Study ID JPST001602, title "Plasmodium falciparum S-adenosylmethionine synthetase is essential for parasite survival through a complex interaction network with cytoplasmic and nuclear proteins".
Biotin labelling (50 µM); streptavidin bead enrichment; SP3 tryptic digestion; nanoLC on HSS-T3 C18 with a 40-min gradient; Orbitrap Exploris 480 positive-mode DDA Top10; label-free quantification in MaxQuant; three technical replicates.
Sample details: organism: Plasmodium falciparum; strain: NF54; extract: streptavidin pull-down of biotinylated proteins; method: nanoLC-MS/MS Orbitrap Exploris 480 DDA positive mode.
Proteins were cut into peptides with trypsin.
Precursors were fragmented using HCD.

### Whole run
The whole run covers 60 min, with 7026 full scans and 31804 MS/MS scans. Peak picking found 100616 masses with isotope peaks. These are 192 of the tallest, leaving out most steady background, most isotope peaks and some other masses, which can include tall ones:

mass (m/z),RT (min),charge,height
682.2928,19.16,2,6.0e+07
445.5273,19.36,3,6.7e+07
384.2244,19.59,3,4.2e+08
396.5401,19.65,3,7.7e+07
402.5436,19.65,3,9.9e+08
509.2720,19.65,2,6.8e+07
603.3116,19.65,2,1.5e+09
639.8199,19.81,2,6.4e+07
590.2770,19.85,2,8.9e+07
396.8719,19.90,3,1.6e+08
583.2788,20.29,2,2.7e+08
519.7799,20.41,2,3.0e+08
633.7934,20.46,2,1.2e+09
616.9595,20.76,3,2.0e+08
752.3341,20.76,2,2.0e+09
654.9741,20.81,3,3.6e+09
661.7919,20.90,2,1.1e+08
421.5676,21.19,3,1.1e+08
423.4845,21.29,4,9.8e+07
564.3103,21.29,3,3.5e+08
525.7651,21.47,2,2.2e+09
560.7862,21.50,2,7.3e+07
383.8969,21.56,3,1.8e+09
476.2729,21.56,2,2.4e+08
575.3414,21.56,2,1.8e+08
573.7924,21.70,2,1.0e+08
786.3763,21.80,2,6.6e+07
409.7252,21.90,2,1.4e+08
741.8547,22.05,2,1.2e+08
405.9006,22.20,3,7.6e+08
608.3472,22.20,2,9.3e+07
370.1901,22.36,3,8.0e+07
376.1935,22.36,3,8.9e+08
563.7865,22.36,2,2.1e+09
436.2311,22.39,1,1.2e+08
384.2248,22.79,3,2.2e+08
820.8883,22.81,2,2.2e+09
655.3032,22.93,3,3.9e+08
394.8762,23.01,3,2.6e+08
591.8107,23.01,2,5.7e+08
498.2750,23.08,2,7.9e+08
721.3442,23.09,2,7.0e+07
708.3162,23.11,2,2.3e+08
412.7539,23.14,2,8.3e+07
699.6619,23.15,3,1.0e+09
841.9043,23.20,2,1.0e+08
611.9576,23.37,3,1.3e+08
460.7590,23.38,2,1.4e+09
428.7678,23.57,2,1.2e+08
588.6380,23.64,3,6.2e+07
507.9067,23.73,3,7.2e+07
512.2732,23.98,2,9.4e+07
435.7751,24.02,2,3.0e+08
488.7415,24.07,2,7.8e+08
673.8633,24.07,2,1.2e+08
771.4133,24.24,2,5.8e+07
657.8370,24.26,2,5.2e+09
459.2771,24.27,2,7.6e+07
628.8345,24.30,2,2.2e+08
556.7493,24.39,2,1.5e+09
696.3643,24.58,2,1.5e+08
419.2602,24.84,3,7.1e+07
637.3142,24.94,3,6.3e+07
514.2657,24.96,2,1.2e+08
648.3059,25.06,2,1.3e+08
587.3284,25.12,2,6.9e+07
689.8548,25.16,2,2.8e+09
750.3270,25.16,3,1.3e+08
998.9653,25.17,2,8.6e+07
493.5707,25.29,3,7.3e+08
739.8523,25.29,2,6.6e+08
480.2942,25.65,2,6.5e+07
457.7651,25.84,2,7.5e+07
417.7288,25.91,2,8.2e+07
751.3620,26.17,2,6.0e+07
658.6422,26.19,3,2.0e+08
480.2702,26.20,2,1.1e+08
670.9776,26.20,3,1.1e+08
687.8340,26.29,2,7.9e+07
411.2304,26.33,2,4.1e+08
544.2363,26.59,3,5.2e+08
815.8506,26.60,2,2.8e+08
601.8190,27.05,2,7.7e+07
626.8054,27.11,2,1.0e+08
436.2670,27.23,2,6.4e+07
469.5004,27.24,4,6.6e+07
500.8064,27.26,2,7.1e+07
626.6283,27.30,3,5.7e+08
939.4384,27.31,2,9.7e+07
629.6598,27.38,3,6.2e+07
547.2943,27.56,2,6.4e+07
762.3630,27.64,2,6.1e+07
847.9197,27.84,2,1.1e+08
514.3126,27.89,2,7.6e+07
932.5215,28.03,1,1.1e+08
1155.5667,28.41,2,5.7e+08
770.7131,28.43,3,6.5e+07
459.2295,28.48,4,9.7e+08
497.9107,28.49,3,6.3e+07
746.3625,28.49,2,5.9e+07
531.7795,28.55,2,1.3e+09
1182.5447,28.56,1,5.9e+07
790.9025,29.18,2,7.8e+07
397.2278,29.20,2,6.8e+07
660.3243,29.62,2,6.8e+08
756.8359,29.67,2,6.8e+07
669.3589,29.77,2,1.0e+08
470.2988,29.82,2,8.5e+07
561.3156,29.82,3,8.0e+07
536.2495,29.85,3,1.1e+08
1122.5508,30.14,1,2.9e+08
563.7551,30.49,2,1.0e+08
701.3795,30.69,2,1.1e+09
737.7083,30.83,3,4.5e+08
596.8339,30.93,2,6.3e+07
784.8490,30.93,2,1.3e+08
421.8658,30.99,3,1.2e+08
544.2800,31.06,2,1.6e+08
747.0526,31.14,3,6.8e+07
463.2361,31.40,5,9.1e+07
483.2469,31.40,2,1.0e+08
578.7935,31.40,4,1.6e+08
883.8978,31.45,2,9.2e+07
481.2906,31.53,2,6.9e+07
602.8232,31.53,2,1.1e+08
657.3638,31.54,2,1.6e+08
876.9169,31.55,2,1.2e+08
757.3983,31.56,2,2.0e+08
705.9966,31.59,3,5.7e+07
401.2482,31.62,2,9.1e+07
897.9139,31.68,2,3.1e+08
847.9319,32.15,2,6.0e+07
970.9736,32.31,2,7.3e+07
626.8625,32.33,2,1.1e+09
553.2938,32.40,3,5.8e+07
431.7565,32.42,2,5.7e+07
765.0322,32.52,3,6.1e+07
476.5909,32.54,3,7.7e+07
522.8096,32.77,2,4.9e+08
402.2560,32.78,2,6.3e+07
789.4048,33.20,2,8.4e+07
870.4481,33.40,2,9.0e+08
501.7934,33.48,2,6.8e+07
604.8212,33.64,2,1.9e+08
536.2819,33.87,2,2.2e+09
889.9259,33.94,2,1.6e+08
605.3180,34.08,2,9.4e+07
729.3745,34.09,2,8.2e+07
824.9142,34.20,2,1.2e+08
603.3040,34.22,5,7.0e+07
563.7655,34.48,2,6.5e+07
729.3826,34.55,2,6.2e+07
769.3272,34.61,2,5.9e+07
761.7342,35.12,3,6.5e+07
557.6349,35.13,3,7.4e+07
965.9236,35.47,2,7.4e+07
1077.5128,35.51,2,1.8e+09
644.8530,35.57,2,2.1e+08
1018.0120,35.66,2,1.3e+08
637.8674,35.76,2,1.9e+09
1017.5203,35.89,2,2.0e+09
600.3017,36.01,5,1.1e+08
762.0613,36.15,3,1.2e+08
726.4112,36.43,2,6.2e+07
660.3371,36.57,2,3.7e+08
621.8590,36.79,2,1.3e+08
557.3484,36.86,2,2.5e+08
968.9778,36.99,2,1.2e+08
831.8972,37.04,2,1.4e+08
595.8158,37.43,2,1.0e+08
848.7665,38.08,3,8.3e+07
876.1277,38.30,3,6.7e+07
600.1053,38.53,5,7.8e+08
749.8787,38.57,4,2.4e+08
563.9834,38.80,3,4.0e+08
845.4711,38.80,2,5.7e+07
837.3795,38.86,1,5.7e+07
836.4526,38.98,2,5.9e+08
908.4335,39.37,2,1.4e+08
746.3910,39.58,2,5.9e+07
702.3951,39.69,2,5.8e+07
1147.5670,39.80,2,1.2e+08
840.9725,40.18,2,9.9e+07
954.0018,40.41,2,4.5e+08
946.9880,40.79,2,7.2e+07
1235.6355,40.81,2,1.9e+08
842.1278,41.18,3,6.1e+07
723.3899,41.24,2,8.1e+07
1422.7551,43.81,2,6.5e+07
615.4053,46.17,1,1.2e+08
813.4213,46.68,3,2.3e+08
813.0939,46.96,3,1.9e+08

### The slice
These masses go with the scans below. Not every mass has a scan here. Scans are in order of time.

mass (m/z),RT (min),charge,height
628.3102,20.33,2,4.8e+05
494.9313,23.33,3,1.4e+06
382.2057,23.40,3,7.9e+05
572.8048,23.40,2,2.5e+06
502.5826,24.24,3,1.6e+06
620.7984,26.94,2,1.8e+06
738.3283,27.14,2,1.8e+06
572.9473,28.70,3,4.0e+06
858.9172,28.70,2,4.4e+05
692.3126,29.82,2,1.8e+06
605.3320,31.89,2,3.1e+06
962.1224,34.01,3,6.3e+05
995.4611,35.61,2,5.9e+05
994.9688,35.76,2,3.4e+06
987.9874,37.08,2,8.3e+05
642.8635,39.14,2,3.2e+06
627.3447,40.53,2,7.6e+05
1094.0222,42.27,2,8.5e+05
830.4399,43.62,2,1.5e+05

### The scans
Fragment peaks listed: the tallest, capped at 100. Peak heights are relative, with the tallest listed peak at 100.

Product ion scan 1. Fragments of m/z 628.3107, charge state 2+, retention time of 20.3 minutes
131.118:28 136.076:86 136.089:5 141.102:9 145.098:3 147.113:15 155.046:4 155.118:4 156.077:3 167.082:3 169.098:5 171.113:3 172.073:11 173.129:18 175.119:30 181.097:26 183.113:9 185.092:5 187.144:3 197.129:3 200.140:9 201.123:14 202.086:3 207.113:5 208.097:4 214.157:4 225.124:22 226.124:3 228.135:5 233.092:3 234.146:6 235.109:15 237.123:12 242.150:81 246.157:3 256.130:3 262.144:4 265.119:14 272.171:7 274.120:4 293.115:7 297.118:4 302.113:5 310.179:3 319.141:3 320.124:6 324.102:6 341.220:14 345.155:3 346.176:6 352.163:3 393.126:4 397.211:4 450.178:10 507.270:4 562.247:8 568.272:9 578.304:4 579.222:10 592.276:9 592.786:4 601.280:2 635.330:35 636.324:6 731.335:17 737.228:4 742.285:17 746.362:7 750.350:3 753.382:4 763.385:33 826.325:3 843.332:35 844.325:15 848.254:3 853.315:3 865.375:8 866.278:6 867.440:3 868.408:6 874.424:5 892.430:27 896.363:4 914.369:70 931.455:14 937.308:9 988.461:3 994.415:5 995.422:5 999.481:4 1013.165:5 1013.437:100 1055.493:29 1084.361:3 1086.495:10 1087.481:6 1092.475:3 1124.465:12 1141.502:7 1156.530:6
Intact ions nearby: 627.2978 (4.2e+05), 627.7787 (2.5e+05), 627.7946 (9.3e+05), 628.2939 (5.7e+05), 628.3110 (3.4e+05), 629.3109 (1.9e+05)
Peptide candidates:
1) VTYEQGANFAR: firm, 99%
Explained peaks:
136.08 imm. Y
635.33 y6
763.39 y7
175.12 y1
1055.49 y9
892.43 y8
173.13 a2
731.34 b7-H2O
201.12 b2
183.11 b2-H2O
746.36 y7-NH3
346.18 b3-H2O
1156.53 y10
874.42 y8-H2O
578.30 y5
507.27 y4
246.16 y2

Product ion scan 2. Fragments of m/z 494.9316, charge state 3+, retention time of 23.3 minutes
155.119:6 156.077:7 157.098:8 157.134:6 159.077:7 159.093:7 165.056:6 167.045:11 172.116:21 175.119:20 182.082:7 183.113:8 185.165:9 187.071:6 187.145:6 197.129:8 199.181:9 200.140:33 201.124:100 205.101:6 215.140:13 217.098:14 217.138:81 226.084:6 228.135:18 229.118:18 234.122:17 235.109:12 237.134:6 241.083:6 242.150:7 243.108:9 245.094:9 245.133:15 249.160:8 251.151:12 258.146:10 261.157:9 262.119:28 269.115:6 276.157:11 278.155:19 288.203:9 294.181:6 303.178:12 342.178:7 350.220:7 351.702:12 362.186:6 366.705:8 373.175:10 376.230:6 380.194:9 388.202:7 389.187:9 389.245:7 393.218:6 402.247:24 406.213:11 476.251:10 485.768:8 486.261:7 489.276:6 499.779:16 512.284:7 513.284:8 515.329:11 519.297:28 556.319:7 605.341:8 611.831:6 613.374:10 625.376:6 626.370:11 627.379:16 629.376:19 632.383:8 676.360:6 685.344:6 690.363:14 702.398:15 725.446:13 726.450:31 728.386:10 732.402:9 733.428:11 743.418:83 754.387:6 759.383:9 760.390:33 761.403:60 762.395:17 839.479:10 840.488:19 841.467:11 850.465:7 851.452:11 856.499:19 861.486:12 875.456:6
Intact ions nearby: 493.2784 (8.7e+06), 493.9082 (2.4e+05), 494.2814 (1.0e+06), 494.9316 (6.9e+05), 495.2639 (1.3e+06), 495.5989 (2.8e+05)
Peptide candidates:
1) NQELHQTIIQMK: good, 90%
Explained peaks:
519.30 y4
278.16 y2
499.78 y8 2+
861.49 y7
406.21 y3
733.43 y6
389.19 y3-NH3
243.11 b2
632.38 y5
556.32 y9 2+
388.20 y3-H2O
226.08 b2-NH3
611.83 y10-H2O 2+
676.36 y11-NH3 2+

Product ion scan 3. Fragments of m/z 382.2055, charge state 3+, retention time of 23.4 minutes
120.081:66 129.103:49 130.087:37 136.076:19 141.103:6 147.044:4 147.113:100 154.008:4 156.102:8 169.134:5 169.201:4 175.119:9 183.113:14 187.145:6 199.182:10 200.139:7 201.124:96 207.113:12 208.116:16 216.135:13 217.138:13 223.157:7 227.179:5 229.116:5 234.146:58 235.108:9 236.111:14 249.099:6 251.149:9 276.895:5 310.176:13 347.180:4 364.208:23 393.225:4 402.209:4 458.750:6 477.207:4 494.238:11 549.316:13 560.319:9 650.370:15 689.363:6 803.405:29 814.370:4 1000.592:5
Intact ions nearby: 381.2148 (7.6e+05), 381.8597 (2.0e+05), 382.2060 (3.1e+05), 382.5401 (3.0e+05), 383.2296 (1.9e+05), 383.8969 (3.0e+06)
Peptide candidates:
1) DIINEHIYK: firm, 99%
Explained peaks:
147.11 y1
201.12 a2
129.10 y1-H2O
130.09 y1-NH3
803.41 y6
136.08 imm. Y
310.18 y2
494.24 int(INEH)
560.32 y4
251.15 int(HI)
223.16 int(HI-CO)
458.75 y7 2+
689.36 y5
229.12 b2
402.21 y6 2+

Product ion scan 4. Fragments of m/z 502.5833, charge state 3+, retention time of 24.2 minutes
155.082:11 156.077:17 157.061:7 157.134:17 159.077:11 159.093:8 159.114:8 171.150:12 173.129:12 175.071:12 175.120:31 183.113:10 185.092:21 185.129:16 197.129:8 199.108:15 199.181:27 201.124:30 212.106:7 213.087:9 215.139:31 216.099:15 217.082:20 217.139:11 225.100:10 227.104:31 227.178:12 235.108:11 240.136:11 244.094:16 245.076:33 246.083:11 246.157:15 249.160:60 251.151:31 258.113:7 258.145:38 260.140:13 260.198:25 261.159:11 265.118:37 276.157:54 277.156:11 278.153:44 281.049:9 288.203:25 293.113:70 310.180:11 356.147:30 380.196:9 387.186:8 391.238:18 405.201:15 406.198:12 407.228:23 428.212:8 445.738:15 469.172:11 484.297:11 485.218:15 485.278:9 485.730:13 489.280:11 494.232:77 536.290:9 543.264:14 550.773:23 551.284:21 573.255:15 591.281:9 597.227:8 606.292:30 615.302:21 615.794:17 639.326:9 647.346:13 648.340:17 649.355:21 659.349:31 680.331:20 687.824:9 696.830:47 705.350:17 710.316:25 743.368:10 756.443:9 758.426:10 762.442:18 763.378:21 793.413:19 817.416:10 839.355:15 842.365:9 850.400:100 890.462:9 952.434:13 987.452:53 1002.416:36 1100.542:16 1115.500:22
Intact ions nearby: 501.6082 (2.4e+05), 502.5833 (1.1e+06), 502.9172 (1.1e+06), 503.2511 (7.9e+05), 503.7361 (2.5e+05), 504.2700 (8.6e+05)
Peptide candidates:
1) IYELHSDEQLMK: firm, 99%
Explained peaks:
850.40 y7
494.23 b8 2+
249.16 a2
987.45 b8
696.83 y11 2+
278.15 y2
606.29 b10-NH3 2+
550.77 y9 2+
1115.50 b9
763.38 y6
615.30 y10 2+
391.24 y3
648.34 y5
1100.54 y9
485.22 b8-H2O 2+
406.20 b3
277.16 b2
469.17 int(HSDE)
743.37 b6
380.20 int(ELH)
687.82 y11-H2O 2+

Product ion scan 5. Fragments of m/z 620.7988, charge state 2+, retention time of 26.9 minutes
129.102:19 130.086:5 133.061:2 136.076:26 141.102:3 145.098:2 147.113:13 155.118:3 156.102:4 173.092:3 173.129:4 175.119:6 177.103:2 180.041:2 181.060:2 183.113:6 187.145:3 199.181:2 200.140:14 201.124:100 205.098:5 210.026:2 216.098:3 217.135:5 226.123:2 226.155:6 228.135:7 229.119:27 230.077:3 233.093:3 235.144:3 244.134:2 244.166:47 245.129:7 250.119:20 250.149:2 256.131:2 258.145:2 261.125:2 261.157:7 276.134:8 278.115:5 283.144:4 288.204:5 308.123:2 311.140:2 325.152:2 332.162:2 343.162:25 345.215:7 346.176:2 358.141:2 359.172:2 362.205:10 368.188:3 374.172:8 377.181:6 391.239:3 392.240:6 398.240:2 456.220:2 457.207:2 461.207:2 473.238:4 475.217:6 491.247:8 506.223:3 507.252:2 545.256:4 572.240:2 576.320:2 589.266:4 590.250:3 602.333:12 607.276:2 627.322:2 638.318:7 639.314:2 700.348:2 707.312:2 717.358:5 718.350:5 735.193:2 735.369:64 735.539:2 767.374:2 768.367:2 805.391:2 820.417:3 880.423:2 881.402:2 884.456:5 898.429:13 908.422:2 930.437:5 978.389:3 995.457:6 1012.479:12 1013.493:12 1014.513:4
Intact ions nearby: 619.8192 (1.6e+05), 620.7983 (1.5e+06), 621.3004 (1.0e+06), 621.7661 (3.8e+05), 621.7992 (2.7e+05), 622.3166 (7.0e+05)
Peptide candidates:
1) DINYPFETNK: firm, 99%
Explained peaks:
201.12 a2
735.37 y6
229.12 b2
136.08 imm. Y
343.16 b3
250.12 int(NY-CO)
129.10 y1-H2O
200.14 int(IN-CO)
898.43 y7
147.11 y1
1012.48 y8
362.21 y3
374.17 int(PFE)
491.25 y4
261.16 y2
245.13 int(PF)
638.32 y5
228.14 int(IN)
995.46 y8-NH3
475.22 int(PFET)
130.09 y1-NH3
217.14 int(PF-CO)
718.35 y6-NH3
717.36 y6-H2O
278.12 int(NY)
589.27 int(PFETN)
473.24 y4-H2O
368.19 y6 2+
506.22 b4
216.10 int(TN)
880.42 y7-H2O
325.15 b3-H2O
261.13 int(YP)
881.40 y7-NH3

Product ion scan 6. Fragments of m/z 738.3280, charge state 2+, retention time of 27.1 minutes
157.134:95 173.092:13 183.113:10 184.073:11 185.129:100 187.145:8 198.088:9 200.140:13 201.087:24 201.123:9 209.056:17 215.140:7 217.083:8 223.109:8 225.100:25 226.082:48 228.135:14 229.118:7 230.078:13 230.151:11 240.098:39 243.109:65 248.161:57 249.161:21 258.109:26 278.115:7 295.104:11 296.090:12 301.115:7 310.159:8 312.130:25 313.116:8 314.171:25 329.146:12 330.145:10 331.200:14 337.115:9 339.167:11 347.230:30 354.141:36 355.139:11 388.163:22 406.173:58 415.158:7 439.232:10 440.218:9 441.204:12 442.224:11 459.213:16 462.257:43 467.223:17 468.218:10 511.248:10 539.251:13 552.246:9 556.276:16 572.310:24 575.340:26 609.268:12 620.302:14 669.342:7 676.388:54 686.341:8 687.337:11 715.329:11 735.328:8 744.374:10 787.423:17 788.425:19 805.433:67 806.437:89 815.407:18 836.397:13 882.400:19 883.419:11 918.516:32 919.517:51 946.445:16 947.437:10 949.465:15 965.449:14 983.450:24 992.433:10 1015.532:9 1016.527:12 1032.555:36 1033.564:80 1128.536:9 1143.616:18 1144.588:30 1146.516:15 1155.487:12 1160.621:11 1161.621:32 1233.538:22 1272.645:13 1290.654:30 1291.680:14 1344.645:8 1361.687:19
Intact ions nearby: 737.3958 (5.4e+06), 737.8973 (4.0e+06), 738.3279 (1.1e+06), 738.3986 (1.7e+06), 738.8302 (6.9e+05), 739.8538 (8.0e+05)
Peptide candidates:
1) NQSYTFDTIHSY: firm, 99%
Explained peaks:
243.11 b2
406.17 y3
226.08 b2-NH3
312.13 b3-H2O
225.10 b2-H2O
983.45 y8
1233.54 y10
388.16 y3-H2O
882.40 y7
1146.52 y9
620.30 y5
965.45 y8-H2O
330.15 b3
735.33 y6
313.12 b3-NH3

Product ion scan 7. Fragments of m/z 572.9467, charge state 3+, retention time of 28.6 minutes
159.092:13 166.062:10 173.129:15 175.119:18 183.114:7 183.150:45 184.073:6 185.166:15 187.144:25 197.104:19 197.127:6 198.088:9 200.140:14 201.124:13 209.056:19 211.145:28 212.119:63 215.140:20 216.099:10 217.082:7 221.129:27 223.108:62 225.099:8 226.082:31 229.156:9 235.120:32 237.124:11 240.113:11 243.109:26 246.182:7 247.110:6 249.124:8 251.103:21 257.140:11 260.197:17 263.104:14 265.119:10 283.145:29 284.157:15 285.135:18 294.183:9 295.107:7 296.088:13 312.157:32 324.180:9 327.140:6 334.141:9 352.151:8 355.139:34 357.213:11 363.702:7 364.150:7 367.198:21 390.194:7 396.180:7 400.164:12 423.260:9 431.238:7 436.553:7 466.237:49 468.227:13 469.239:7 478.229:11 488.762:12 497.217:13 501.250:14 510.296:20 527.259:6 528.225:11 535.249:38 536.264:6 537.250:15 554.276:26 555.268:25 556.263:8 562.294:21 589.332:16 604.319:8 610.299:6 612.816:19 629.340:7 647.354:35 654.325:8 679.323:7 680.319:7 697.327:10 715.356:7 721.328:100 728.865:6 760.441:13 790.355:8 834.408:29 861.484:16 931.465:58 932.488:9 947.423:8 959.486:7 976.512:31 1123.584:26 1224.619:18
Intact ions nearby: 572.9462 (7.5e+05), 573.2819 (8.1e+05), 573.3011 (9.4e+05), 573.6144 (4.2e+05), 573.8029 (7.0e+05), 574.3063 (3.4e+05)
Against scan 6, this peptide measures about 241.18 Da heavier. The peaks in common include scan 6's b2. Shifted by that mass: scan 6's y3 to 647.35 (y5 here), y5 to 861.48 (y7 here), y6 to 976.51 (y8 here), y7 to 1123.58 (y9 here), y8 to 1224.62 (y10 here).
Peptide candidates:
1) NQSYTFDTIHSYIK: firm, 99%
Explained peaks:
647.35 y5
976.51 y8
226.08 b2-NH3
243.11 b2
1123.58 y9
562.29 y9 2+
510.30 y4
612.82 y10 2+
1224.62 y10
260.20 y2
861.48 y7
760.44 y6
488.76 y8 2+
324.18 y5 2+
423.26 y3
225.10 b2-H2O
629.34 y5-H2O
959.49 y8-NH3
728.87 y12-H2O 2+
Probably mixed in: LTPLWGSTDR, charge 2, m/z 573.30; its peaks: y1 175.12, b2 215.14, y4 478.23, y5 535.25, y6 721.33, y7 834.41, y8 931.47

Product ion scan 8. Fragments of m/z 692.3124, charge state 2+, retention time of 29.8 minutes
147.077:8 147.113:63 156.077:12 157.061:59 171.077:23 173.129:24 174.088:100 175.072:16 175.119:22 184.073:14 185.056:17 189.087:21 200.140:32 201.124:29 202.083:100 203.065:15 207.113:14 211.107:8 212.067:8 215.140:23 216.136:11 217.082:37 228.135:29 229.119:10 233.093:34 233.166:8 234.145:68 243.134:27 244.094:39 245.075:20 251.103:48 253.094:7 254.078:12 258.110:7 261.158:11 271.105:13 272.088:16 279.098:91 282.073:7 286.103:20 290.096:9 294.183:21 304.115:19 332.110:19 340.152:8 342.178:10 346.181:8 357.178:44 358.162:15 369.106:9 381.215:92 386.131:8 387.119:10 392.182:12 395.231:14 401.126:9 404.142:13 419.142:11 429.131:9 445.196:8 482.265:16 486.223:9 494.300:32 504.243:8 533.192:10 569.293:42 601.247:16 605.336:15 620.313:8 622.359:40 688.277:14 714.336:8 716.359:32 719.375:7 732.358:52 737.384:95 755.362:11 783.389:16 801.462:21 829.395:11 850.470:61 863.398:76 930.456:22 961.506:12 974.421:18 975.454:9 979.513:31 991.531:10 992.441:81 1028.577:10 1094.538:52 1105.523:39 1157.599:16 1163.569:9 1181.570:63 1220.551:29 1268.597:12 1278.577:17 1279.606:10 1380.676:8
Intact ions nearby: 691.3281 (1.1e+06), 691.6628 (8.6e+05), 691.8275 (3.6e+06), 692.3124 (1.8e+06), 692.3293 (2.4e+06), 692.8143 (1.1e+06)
Peptide candidates:
1) YDIEMYSSTFK: firm, 99%
Explained peaks:
279.10 b2
992.44 y8
863.40 y7
147.11 y1
732.36 y6
251.10 a2
569.29 y5
1105.52 y9
1220.55 y10
294.18 y2
482.27 y4
358.16 int(DIE)
395.23 y3
392.18 b3
340.15 int(DIE-H2O)
Probably mixed in: NSSDEIDQIFSK, charge 2, m/z 691.83; its peaks: b2 202.08, y2 234.15, y3 381.22, b4 404.14, y4 494.30, y5 622.36, y6 737.38, y7 850.47, y8 979.51, y9 1094.54, y10 1181.57, y11 1268.60

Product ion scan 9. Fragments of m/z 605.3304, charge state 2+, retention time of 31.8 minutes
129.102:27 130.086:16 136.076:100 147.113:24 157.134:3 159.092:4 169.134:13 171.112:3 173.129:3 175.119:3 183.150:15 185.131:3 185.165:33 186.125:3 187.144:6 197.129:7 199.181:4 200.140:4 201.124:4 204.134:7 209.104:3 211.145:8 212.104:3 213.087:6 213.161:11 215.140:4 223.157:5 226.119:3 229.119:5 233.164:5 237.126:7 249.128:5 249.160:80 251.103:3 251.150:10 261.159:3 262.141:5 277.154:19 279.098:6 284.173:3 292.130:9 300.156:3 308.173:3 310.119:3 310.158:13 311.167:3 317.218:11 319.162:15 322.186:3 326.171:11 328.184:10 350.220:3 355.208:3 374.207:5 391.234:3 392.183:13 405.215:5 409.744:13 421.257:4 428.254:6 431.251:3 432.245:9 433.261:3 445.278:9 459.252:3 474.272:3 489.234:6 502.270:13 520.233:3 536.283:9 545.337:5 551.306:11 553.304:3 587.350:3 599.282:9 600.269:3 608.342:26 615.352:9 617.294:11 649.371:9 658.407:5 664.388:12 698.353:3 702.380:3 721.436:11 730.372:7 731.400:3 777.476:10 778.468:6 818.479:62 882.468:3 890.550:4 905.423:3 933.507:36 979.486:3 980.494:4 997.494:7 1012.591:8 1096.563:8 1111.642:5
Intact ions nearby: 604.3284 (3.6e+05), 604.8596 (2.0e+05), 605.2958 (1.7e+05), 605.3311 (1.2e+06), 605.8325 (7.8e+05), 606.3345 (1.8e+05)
Peptide candidates:
1) LYDPIYQLGK: firm, 99%
Explained peaks:
136.08 imm. Y
249.16 a2
818.48 y7
933.51 y8
129.10 y1-H2O
608.34 y5
147.11 y1
277.15 b2
130.09 y1-NH3
183.15 int(PI-CO)
392.18 b3
409.74 y7 2+
502.27 int(PIYQ)
326.17 int(DPI)
721.44 y6
317.22 y3
445.28 y4
615.35 int(PIYQL)
292.13 int(YQ)
211.15 int(PI)
1096.56 y9
204.13 y2
428.25 y4-NH3
489.23 b4
279.10 int(YD)
213.09 int(DP)
405.22 int(IYQ)
374.21 int(PIY)
186.13 y2-H2O
171.11 int(LG)
251.10 int(YD-CO)

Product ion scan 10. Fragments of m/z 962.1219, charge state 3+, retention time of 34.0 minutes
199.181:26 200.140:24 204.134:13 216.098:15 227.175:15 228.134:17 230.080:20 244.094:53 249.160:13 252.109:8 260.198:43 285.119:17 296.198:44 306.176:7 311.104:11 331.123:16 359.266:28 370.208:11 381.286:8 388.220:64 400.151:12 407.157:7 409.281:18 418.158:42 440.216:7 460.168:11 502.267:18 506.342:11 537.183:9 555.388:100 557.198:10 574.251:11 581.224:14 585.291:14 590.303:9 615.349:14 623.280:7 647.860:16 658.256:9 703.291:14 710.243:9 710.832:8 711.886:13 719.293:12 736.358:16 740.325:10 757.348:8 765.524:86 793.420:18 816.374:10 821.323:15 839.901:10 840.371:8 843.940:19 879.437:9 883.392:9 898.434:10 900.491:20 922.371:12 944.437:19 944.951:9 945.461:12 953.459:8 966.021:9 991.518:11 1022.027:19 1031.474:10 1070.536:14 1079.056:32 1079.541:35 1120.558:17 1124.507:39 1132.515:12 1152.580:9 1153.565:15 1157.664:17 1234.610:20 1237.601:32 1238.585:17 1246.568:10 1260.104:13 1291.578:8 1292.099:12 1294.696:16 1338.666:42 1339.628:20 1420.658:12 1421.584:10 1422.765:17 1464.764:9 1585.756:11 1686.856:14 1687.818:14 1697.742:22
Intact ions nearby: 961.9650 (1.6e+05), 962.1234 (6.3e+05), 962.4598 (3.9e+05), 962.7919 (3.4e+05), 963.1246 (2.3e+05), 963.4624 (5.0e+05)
Peptide candidates:
1) SSQDYM(+15.99)NNELTYGAHNYDPIPVVLK: firm, 99%
Explained peaks:
555.39 y5
765.52 y7
296.20 int(PVV)
260.20 y2
418.16 b4
1079.06 y19 2+
359.27 y3
900.49 y16 2+
843.94 y15 2+
1022.03 y18 2+
409.28 int(IPVV)
793.42 y14 2+
1422.77 y13
285.12 b3-H2O
1157.66 y10
1294.70 y11
647.86 y11 2+
331.12 int(SQD)
1686.86 y15
581.22 b5
1070.54 y19-NH3 2+
711.89 y13 2+
400.15 b4-H2O
710.24 b6-H2O
1152.58 y20 2+
407.16 int(QDY)

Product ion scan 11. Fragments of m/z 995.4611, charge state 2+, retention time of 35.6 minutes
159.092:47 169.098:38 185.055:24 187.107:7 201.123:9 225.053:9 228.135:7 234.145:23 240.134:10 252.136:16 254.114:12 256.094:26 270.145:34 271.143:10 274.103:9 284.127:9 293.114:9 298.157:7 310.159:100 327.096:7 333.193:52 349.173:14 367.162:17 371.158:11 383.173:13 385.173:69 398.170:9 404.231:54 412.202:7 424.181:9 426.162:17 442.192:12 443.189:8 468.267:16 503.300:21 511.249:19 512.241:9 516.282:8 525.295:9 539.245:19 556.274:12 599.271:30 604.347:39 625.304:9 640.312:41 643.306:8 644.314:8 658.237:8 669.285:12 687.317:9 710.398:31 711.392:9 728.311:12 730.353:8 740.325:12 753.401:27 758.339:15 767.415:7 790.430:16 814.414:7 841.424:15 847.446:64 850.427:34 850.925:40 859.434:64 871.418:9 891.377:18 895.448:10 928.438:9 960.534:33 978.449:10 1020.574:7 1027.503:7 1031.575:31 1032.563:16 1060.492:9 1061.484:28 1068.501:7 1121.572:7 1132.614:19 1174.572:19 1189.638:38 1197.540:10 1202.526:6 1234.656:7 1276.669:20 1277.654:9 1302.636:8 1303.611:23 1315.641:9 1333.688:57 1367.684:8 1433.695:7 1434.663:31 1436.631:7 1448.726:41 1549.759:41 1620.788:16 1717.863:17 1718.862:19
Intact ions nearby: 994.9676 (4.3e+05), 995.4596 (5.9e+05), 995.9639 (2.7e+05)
Peptide candidates:
1) GDVGNIMELGIYESYN(+0.98)SK: good, 90%
Explained peaks:
1434.66 y12
599.27 y5
1061.48 y9
1303.61 y11
234.15 y2
1174.57 y10
539.25 b6-NH3
891.38 y7
426.16 b5-NH3
349.17 y3
728.31 y6
254.11 b3-H2O
556.27 b6
512.24 y4
687.32 b7
443.19 b5
643.31 y11-H2O 2+

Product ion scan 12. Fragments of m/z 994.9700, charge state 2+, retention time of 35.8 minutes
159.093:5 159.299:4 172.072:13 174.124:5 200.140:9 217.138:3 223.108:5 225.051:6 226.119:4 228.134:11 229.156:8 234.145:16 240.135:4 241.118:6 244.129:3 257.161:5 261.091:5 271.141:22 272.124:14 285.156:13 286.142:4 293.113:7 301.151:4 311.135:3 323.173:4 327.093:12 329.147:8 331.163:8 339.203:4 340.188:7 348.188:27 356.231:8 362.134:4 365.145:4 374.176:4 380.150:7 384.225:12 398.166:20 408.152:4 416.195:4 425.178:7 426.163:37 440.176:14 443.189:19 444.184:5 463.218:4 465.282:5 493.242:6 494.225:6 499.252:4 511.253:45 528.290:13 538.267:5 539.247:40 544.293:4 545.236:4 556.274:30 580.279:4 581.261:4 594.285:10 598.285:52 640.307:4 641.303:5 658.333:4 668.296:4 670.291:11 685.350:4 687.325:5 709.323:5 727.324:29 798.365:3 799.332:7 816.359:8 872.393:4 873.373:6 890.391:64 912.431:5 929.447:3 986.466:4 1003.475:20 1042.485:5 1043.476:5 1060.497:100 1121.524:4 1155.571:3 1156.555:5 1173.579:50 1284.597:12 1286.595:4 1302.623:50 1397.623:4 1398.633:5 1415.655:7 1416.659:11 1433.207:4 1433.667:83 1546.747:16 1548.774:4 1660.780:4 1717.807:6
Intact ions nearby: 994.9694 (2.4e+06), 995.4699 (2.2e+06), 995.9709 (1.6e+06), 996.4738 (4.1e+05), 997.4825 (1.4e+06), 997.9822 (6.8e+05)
Compared with scan 11, this peptide measures about 0.98 Da lighter. The peaks in common include that scan's b5, b6 and y2. Moved by the same mass: that scan's y3 to 348.19, y4 to 511.25, y5 to 598.29, y6 to 727.32, y7 to 890.39.
Peptide candidates:
1) GDVGNIMELGIYESYNSK: firm, 99%
Explained peaks:
1060.50 y9
1433.67 y12
890.39 y7
598.29 y5
1173.58 y10
1302.62 y11
511.25 y4
539.25 b6-NH3
426.16 b5-NH3
556.27 b6
727.32 y6
348.19 y3
271.14 int(VGN)
1003.48 y8
443.19 b5
234.15 y2
1546.75 y13
272.12 b3
285.16 int(GNI)
172.07 int(GN)
384.23 int(VGNI)
1416.66 y12-H2O isotope
670.29 b7-NH3
228.13 int(NI)
200.14 int(NI-CO)
329.15 b4
816.36 b8
331.16 y3-NH3
1415.66 y12-H2O
293.11 int(YE)
799.33 b8-NH3
425.18 b5-H2O
873.37 y7-NH3
494.23 y4-NH3
1717.81 y15
493.24 y4-H2O
261.09 int(ME)
1043.48 y9-NH3
709.32 y6-H2O
1156.56 y10-NH3
1042.49 y9-H2O
538.27 b6-H2O
986.47 b10
374.18 int(IME)
365.15 int(SYN)
463.22 int(GIYE)
580.28 y5-H2O
416.20 int(GNIM)
581.26 y5-NH3
1660.78 y14
301.15 a4
1155.57 y10-H2O
311.14 b4-H2O
244.13 a3
929.45 b9

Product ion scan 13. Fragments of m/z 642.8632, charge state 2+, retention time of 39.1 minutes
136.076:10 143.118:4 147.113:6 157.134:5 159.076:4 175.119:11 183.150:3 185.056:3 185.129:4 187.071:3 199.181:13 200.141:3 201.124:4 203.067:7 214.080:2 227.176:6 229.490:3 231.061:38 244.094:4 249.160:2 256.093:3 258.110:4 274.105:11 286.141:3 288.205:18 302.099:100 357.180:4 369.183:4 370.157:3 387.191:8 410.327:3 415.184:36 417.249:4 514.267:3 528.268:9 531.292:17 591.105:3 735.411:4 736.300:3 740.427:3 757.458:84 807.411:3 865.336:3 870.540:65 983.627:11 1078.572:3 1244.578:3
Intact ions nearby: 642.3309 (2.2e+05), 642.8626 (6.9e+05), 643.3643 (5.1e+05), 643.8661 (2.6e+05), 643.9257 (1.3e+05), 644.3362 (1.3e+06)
Peptide candidates:
1) DDALIILNEIR: firm, 99%
Explained peaks:
302.10 b3
757.46 y6
870.54 y7
231.06 b2
415.18 b4
288.21 y2
531.29 y4
199.18 int(LI-CO)
274.11 a3
175.12 y1
983.63 y8
528.27 b5
387.19 a4
203.07 a2
227.18 int(LI)
157.13 int(AL-CO)
185.13 int(AL)
244.09 int(NE)
357.18 int(LNE)
417.25 y3
159.08 int(DA-CO)
514.27 y4-NH3
187.07 int(DA)
740.43 y6-NH3

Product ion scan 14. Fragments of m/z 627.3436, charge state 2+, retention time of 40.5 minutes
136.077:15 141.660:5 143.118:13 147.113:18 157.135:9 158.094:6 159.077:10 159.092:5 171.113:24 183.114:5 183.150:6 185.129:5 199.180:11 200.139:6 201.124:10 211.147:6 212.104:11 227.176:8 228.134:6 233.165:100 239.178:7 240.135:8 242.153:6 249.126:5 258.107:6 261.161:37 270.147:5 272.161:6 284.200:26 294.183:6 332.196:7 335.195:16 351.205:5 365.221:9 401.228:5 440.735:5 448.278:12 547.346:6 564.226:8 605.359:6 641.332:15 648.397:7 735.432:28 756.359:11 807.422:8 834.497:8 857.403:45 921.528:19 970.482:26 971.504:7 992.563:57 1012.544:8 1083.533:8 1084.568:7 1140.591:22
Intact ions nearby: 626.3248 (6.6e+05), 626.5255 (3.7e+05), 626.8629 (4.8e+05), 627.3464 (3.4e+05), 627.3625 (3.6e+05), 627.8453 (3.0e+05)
Peptide candidates:
1) IGLLTDFEAFK: firm, 99%
Explained peaks:
857.40 y7
284.20 b3
970.48 y8
171.11 b2
1140.59 y10
147.11 y1
641.33 y5
143.12 a2
756.36 y6
365.22 y3
294.18 y2

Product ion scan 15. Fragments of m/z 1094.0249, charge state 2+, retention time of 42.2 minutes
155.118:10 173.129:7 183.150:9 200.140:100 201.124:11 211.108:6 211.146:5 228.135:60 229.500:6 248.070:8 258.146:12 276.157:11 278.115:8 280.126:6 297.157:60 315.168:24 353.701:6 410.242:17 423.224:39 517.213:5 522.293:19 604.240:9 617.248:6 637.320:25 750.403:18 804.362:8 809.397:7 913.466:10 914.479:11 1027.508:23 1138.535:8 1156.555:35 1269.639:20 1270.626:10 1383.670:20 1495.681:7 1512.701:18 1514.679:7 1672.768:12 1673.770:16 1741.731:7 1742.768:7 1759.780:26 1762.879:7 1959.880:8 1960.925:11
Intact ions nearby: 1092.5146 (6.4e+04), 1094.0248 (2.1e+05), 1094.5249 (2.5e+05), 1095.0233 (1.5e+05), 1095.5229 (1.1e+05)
Peptide candidates:
1) NISLSC(+57.02)ENIENYLDVFEK: firm, 99%
Explained peaks:
200.14 a2
228.14 b2
297.16 b3-H2O
423.22 y3
1156.56 y9
1759.78 y14
637.32 y5
315.17 b3
1027.51 y8
1383.67 y11
1269.64 y10
522.29 y4
1512.70 y12
750.40 y6
410.24 b4-H2O
1673.77 y13 isotope
258.15 y2-H2O
1672.77 y13
201.12 int(IS)
276.16 y2
913.47 y7
1959.88 y16
248.07 int(SC(+57.02))
804.36 b7
278.12 int(NY)
1138.54 y9-H2O
173.13 int(IS-CO)
1742.77 y14-NH3
1495.68 y12-NH3
211.11 b2-NH3

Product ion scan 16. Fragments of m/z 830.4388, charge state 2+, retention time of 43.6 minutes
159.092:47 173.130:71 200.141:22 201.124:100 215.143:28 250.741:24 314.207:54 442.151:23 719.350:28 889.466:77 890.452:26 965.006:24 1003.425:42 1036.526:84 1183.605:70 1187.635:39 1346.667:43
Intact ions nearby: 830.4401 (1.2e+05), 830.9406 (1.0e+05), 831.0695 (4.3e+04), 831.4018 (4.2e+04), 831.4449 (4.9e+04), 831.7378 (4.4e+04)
Peptide candidates:
1) SLLYFFGLSDEQIK: good, 90%
Explained peaks:
201.12 b2
1036.53 y9
889.47 y8
173.13 a2
1183.61 y10
314.21 b3
1346.67 y11
719.35 y6

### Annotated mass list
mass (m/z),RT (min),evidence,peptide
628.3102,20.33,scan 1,VTYEQGANFAR
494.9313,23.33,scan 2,NQELHQTIIQMK
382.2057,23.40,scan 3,DIINEHIYK
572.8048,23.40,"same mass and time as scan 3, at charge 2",DIINEHIYK
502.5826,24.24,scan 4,IYELHSDEQLMK
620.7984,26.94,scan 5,DINYPFETNK
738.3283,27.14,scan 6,NQSYTFDTIHSY
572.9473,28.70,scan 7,NQSYTFDTIHSYIK
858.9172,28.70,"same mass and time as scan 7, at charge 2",NQSYTFDTIHSYIK
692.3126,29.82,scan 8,YDIEMYSSTFK
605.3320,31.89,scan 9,LYDPIYQLGK
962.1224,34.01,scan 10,SSQDYM(+15.99)NNELTYGAHNYDPIPVVLK
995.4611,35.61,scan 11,GDVGNIMELGIYESYN(+0.98)SK
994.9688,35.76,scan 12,GDVGNIMELGIYESYNSK
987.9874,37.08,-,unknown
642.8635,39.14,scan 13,DDALIILNEIR
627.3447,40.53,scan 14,IGLLTDFEAFK
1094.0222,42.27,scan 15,NISLSC(+57.02)ENIENYLDVFEK
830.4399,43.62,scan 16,SLLYFFGLSDEQIK